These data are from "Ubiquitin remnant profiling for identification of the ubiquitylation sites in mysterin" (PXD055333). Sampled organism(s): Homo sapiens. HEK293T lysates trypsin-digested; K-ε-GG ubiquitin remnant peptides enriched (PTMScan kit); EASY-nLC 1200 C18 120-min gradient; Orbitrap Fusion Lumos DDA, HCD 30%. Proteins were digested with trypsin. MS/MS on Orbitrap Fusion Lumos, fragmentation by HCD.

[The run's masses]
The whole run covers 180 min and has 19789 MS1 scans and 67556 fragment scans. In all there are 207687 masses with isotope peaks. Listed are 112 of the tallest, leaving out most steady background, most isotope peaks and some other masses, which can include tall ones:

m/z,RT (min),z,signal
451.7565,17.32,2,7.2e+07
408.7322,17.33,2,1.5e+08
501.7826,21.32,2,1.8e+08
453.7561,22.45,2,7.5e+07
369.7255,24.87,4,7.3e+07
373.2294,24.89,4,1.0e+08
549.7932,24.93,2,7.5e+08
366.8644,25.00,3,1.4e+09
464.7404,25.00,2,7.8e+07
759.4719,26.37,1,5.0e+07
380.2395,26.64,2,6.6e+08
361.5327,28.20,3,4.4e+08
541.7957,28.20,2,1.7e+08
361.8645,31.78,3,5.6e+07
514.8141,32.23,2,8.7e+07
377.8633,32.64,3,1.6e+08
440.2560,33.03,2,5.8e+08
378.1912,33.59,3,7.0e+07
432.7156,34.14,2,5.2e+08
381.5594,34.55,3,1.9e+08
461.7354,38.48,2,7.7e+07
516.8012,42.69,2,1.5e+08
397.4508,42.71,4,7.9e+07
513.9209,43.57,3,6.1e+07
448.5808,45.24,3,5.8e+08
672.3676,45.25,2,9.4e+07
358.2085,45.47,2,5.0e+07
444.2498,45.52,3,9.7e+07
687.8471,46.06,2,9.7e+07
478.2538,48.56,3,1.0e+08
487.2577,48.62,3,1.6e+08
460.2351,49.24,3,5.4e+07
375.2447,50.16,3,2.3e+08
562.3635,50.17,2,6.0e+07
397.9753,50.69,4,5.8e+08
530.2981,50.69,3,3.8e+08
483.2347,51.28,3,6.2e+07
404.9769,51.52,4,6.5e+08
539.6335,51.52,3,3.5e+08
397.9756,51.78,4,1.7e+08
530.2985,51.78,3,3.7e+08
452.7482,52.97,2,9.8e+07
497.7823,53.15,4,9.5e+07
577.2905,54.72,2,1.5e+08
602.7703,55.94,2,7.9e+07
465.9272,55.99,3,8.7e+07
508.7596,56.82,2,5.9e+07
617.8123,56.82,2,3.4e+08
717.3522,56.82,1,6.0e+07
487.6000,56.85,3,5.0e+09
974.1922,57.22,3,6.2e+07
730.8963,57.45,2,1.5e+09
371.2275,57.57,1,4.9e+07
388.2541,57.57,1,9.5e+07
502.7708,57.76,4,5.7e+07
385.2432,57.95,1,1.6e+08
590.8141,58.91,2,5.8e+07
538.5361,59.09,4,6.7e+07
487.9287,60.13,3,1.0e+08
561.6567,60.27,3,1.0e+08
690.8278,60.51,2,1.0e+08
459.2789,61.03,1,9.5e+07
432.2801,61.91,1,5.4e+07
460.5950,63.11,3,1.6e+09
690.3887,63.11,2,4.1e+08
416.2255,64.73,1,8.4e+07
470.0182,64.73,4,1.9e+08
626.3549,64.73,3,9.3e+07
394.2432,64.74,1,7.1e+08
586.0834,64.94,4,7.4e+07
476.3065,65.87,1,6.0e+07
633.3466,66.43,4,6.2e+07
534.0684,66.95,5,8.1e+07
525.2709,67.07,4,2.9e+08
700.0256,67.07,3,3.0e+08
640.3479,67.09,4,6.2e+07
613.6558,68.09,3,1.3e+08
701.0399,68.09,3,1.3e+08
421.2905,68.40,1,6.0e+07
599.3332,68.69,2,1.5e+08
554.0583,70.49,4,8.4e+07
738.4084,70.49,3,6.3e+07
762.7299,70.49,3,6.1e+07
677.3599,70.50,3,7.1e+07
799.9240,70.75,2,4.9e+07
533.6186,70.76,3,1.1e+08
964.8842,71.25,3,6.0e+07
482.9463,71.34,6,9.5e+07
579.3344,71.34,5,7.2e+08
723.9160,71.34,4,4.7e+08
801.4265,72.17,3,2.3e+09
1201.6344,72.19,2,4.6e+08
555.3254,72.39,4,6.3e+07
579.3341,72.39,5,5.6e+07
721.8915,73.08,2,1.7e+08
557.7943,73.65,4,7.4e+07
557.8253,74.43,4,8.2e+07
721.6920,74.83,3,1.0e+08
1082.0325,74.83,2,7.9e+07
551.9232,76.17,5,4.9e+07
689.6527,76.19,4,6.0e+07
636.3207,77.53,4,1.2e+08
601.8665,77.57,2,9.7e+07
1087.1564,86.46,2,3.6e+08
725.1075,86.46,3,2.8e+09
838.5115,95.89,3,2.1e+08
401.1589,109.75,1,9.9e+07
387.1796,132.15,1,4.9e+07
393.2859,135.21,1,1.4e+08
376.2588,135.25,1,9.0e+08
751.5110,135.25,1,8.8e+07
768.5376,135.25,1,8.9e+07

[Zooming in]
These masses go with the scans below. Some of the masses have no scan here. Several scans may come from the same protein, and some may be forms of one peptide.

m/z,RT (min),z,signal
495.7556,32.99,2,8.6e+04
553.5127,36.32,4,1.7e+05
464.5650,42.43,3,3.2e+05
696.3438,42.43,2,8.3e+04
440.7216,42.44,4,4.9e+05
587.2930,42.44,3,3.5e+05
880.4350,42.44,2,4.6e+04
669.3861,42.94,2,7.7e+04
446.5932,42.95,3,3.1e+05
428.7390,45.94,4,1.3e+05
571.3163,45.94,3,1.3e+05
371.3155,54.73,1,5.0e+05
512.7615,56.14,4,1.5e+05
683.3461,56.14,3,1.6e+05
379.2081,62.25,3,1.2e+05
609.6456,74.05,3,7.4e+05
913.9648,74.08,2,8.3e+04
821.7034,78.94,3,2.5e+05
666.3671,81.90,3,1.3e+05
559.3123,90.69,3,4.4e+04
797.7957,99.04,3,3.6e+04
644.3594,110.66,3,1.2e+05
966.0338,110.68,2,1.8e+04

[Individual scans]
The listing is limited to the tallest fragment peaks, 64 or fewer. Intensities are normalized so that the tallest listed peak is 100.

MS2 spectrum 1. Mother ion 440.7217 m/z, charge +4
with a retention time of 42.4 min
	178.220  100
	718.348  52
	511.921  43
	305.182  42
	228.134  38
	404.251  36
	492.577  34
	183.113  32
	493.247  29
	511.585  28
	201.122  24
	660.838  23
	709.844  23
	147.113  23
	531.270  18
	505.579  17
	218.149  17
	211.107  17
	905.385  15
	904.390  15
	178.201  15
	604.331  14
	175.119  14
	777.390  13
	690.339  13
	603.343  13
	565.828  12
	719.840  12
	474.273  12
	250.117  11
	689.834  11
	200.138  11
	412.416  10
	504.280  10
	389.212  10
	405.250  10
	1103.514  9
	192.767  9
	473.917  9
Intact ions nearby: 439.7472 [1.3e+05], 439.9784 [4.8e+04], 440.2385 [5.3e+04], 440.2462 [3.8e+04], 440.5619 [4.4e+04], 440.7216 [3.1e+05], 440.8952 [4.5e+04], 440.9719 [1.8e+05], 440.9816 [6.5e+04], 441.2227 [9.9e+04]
What each peak is:
147.11	y1
218.15	y2
305.18	y3
404.25	y4
389.21	y6++
660.84	y10++
718.35	y11++
511.59	y12+++
228.13	b2
201.12	y2-NH3
211.11	b2-NH3
719.84	b11-NH3++
200.14	a2
511.92	y12+++ 13C
Call: INPDEREEMK(gg)VSAK
Match confidence: 0.99
From: Glutamate--cysteine ligase regulatory subunit (GCLM, P48507)

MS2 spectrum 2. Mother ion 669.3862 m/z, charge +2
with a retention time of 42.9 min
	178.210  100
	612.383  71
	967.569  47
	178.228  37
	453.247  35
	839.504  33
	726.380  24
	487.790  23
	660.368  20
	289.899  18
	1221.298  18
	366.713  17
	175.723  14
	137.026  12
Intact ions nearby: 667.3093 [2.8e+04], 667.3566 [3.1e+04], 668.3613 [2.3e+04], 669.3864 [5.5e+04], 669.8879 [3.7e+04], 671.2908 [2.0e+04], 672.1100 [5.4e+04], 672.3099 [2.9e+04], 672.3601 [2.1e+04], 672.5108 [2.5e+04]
What each peak is:
612.38	y6
839.50	y8
967.57	y9
726.38	b5
453.25	b7-NH3++
660.37	precursor-H2O++
Call: K(gg)QQQVPVAGIR
Match confidence: 0.90
From: Mediator of RNA polymerase II transcription subunit 20 (MED20, Q9H944)

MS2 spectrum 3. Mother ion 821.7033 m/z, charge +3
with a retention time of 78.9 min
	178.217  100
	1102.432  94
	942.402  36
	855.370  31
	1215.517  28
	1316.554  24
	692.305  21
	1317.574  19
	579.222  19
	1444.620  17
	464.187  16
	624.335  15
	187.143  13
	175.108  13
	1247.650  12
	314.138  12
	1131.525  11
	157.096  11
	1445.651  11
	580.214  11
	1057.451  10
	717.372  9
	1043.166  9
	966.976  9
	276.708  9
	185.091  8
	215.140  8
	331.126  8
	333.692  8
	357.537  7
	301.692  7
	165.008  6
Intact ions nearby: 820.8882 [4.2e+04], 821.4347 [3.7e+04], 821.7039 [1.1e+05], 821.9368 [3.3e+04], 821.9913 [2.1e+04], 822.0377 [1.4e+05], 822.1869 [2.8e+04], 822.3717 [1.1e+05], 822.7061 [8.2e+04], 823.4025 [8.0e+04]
What each peak is:
579.22	y4
692.31	y5
855.37	y6
942.40	y7
1102.43	y8
1215.52	y9
1316.55	y10
1444.62	y11
185.09	b2-H2O
314.14	b3-H2O
175.11	a2
187.14	TI-CO internal
215.14	TI internal
331.13	ESN internal
Call: TTESNIMK(gg)QTIC(cam)SYLDC(cam)ER
Match confidence: 0.99
From: E3 ubiquitin-protein ligase DZIP3 (DZIP3, Q86Y13)

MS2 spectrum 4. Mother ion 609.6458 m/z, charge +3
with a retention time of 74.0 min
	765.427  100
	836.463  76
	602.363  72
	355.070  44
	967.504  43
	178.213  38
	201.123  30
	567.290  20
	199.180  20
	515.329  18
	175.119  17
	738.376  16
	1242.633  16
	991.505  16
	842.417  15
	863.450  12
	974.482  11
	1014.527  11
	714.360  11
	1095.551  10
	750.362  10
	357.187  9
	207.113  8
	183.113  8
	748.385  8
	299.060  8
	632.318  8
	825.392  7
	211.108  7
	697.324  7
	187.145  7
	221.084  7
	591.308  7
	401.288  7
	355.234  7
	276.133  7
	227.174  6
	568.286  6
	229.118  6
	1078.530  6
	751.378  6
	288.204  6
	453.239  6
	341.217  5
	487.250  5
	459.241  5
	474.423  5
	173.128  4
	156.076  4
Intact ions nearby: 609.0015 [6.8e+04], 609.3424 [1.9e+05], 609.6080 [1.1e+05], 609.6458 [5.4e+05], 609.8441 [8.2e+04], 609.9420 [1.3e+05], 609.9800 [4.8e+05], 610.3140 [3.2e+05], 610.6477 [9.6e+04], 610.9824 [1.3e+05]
What each peak is:
175.12	y1
288.20	y2
401.29	y3
515.33	y4
602.36	y5
765.43	y6
836.46	y7
967.50	y8
1242.63	y10
229.12	b2
1078.53	y9-NH3
211.11	b2-H2O
567.29	b4-H2O
714.36	b5-H2O
842.42	b6-H2O
201.12	a2
199.18	LL-CO internal
227.17	LL internal
276.13	FQ internal
341.22	NLL internal
357.19	NK(gg) internal
632.32	NK(gg)FQ internal
Call: EVNK(gg)FQMAYSNLLR
Match confidence: 0.99
From: Signal recognition particle 14 kDa protein (SRP14, P37108)

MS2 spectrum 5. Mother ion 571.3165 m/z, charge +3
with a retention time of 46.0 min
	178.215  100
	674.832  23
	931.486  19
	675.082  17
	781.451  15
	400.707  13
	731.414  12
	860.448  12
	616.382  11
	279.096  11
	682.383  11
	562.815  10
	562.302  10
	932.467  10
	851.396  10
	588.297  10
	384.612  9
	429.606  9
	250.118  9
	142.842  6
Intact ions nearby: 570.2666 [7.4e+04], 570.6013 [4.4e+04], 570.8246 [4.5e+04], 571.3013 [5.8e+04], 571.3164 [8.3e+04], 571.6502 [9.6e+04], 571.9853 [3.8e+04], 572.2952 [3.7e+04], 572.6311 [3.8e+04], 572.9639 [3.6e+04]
What each peak is:
616.38	y5
731.41	y6
860.45	y7
931.49	y8
682.38	b8
781.45	b9
Call: KSPGVAAAVAEDGGLK(gg)K
Match confidence: 0.90
From: DCN1-like protein 5 (DCUN1D5, Q9BTE7)

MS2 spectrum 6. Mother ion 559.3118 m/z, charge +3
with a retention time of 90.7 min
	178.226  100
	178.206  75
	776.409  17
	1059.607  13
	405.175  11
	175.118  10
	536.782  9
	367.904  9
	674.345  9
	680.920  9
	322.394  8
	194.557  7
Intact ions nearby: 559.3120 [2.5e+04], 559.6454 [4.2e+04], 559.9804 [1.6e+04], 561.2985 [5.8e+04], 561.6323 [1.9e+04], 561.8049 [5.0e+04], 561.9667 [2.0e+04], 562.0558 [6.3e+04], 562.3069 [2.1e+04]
What each peak is:
175.12	y1
776.41	y5
1059.61	y8
405.18	b3
674.35	b6
Call: FEQIVGILDK(gg)MIR
Match confidence: 0.90
From: Ephrin type-A receptor 7 (EPHA7, Q15375)

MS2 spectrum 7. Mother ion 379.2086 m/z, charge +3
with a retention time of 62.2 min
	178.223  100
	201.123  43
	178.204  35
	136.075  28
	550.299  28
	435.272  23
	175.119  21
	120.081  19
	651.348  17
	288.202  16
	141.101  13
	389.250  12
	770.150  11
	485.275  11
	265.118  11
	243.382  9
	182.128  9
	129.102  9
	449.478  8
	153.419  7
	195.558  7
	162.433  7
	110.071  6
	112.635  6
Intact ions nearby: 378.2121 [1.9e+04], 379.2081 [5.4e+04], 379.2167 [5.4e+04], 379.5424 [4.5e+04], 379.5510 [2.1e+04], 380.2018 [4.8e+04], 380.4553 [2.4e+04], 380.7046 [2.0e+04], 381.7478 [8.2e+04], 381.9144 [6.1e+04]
What each peak is:
175.12	y1
288.20	y2
435.27	y3
550.30	y4
651.35	y5
485.28	b3
120.08	immonium F
Call: K(gg)ELTDFLR
Match confidence: 0.99
From: E3 ubiquitin-protein ligase DZIP3 (DZIP3, Q86Y13)

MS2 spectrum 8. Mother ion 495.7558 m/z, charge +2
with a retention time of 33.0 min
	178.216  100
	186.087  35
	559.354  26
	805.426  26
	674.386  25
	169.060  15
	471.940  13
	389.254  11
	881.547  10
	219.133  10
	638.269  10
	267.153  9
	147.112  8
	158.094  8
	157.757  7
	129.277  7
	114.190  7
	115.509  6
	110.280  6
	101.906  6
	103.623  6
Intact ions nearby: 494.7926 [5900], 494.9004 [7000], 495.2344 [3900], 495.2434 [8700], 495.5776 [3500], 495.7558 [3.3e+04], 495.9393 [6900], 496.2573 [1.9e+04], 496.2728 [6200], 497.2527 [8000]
What each peak is:
147.11	y1
389.25	y2
559.35	y4
674.39	y5
805.43	y6
186.09	b2
169.06	b2-NH3
158.09	a2
Call: ANMDGLK(gg)K
Match confidence: 0.95
From: Signal recognition particle 14 kDa protein (SRP14, P37108)

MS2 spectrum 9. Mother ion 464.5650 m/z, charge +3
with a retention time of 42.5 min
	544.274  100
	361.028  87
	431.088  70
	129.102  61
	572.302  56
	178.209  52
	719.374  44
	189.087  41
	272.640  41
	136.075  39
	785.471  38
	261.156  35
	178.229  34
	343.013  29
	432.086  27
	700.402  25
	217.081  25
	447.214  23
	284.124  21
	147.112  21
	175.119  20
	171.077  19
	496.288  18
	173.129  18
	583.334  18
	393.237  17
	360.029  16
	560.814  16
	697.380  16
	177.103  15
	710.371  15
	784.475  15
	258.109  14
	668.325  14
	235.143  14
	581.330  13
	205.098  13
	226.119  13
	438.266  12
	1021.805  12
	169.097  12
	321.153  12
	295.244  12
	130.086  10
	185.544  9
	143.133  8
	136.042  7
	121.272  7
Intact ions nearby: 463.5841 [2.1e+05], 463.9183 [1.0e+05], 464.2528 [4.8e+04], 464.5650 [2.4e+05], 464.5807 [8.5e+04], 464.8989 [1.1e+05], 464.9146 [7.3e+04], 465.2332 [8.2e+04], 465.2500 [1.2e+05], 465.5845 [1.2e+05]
What each peak is:
147.11	y1
261.16	y2
447.21	y4
544.27	y5
272.64	y5++
572.30	b6
719.37	b7
129.10	y1-H2O
130.09	y1-NH3
169.10	b2-NH3
284.12	PAD internal
Call: KGTVEGFEPADNK
Match confidence: 0.99
From: Signal recognition particle 14 kDa protein (SRP14, P37108)

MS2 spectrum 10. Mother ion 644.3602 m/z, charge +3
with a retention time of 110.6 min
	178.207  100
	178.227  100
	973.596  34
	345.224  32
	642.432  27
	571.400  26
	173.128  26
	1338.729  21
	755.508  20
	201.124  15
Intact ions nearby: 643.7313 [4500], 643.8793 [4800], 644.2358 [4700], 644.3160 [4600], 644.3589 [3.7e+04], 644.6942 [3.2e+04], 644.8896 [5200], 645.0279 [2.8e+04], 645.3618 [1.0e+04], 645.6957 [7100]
What each peak is:
345.22	y3
571.40	y5
642.43	y6
755.51	y7
973.60	y9
201.12	b2
173.13	a2
Call: SLDIDTAK(gg)SMLALLLGR
Match confidence: 0.90
From: DCN1-like protein 5 (DCUN1D5, Q9BTE7)

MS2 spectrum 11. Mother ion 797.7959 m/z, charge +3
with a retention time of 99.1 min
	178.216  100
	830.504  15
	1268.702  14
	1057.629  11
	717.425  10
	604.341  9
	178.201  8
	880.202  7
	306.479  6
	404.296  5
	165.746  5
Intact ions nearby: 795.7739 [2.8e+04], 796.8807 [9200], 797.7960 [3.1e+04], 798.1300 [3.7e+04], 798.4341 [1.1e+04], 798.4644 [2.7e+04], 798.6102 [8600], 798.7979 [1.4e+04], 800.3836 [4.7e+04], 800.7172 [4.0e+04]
What each peak is:
604.34	y5
717.43	y6
830.50	y7
1057.63	y9
Call: GPQLAAQNLGISLANLLLSK(gg)GAK
Match confidence: 0.55
From: Porphobilinogen deaminase (HMBS, P08397), if the peptide is right

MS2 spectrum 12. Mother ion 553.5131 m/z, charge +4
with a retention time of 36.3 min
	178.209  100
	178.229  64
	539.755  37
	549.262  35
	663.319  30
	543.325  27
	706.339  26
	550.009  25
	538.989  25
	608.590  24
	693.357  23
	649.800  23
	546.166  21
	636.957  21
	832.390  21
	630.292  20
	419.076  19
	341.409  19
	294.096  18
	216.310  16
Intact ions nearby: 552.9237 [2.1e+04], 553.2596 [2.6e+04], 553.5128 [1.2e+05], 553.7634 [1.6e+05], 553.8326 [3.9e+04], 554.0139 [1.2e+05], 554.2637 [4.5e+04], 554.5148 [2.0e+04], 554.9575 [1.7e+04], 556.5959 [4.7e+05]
What each peak is:
663.32	y5
649.80	b10++
706.34	b11++
832.39	b13++
608.59	b14+++
549.26	precursor-NH3++++
Call: K(gg)KC(cam)PSTHSEELHDC(cam)IQK
Match confidence: 0.55
Runners-up: KK(gg)C(cam)PSTHSEELHDC(cam)IQK, probability 0.30
The fragments leave the site open.
From: Glutamate--cysteine ligase regulatory subunit (GCLM, P48507)

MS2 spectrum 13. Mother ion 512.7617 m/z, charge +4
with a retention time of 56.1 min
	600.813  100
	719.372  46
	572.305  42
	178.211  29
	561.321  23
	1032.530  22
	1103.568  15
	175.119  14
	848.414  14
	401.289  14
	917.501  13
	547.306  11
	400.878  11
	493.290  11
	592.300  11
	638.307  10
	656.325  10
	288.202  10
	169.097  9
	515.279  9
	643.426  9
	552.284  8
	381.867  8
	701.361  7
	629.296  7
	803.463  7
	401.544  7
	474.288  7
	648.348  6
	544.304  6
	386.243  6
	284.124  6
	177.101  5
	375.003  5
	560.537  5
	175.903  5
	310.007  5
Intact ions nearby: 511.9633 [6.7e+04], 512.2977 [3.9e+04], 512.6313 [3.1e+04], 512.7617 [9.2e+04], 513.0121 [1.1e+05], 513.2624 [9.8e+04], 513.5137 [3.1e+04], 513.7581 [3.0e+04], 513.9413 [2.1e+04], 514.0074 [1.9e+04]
Against scan 9, the neutral mass is about 656.34 Da heavier. Shared peaks include scan 9's b6 and b7. Moved by the same mass, divided by the ion's charge: scan 9's y1 to 803.46 (y5 here), y2 to 917.50 (y6 here), y4 to 1103.57 (y8 here), y5++ to 600.81 (y9++ here).
What each peak is:
175.12	y1
288.20	y2
401.29	y3
561.32	y4
803.46	y5
917.50	y6
1032.53	y7
1103.57	y8
552.28	y8++
600.81	y9++
400.88	y9+++
386.24	b4
515.28	b5
572.31	b6
719.37	b7
848.41	b8
592.30	y9-NH3++
656.33	y10-H2O++
169.10	b2-NH3
701.36	b7-H2O
284.12	PAD internal
Call: KGTVEGFEPADNK(gg)C(cam)LLR
Match confidence: 0.99
From: Signal recognition particle 14 kDa protein (SRP14, P37108)

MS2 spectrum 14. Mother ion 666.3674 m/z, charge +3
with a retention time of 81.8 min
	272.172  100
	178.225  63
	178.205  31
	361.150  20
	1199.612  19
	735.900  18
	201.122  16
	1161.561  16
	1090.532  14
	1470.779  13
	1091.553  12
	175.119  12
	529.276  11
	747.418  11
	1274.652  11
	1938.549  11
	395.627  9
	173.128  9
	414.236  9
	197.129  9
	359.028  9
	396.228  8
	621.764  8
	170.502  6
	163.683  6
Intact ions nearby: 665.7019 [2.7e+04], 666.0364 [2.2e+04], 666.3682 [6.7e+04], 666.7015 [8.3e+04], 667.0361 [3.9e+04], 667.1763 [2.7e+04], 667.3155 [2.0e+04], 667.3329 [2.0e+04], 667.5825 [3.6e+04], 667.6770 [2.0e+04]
What each peak is:
175.12	y1
272.17	y2
529.28	y5
1090.53	y9
1161.56	y10
1274.65	y11
1470.78	y13
735.90	y13++
201.12	b2
414.24	b5
396.23	b5-H2O
173.13	a2
197.13	PV internal
Call: ISVGGLPVLASMTK(gg)AADPR
Match confidence: 0.99
From: Soluble calcium-activated nucleotidase 1 (CANT1, Q8WVQ1)

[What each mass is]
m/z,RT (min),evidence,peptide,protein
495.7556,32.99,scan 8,ANMDGLK(gg)K,SRP14
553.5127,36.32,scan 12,K(gg)KC(cam)PSTHSEELHDC(cam)IQK (site uncertain),GCLM
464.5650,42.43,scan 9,KGTVEGFEPADNK,SRP14
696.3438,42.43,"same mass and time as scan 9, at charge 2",KGTVEGFEPADNK,SRP14
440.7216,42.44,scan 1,INPDEREEMK(gg)VSAK,GCLM
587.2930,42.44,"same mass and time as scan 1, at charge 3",INPDEREEMK(gg)VSAK,GCLM
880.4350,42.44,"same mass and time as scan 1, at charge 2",INPDEREEMK(gg)VSAK,GCLM
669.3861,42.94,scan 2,K(gg)QQQVPVAGIR,MED20
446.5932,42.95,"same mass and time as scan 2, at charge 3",K(gg)QQQVPVAGIR,MED20
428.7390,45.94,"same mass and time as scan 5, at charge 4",KSPGVAAAVAEDGGLK(gg)K,DCUN1D5
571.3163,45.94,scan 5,KSPGVAAAVAEDGGLK(gg)K,DCUN1D5
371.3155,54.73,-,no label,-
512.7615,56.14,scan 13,KGTVEGFEPADNK(gg)C(cam)LLR,SRP14
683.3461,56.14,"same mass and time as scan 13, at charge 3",KGTVEGFEPADNK(gg)C(cam)LLR,SRP14
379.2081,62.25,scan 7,K(gg)ELTDFLR,DZIP3
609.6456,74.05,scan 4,EVNK(gg)FQMAYSNLLR,SRP14
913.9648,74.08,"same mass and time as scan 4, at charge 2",EVNK(gg)FQMAYSNLLR,SRP14
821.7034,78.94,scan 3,TTESNIMK(gg)QTIC(cam)SYLDC(cam)ER,DZIP3
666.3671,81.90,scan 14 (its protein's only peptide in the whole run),ISVGGLPVLASMTK(gg)AADPR,CANT1 (rests on one peptide)
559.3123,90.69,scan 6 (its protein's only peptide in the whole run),FEQIVGILDK(gg)MIR,EPHA7 (rests on one peptide)
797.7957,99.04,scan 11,GPQLAAQNLGISLANLLLSK(gg)GAK (uncertain),"HMBS, if the peptide is right"
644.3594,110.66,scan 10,SLDIDTAK(gg)SMLALLLGR,DCUN1D5
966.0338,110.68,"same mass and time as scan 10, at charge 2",SLDIDTAK(gg)SMLALLLGR,DCUN1D5

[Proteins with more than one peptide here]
- Scans 1 and 12: 2 peptides of Glutamate--cysteine ligase regulatory subunit (GCLM, P48507). These scans cover residues 33-49 and 81-94 of its 274 residues.
- Scans 3 and 7: 2 peptides of E3 ubiquitin-protein ligase DZIP3 (DZIP3, Q86Y13). These scans cover residues 241-259 and 1051-1058 of its 1208 residues.
- Scans 4, 8, 9 and 13: 4 peptides of Signal recognition particle 14 kDa protein (SRP14, P37108). These scans cover residues 43-59 and 75-96 of its 136 residues.
- Scans 5 and 10: 2 peptides of DCN1-like protein 5 (DCUN1D5, Q9BTE7). These scans cover residues 8-24 and 156-172 of its 237 residues.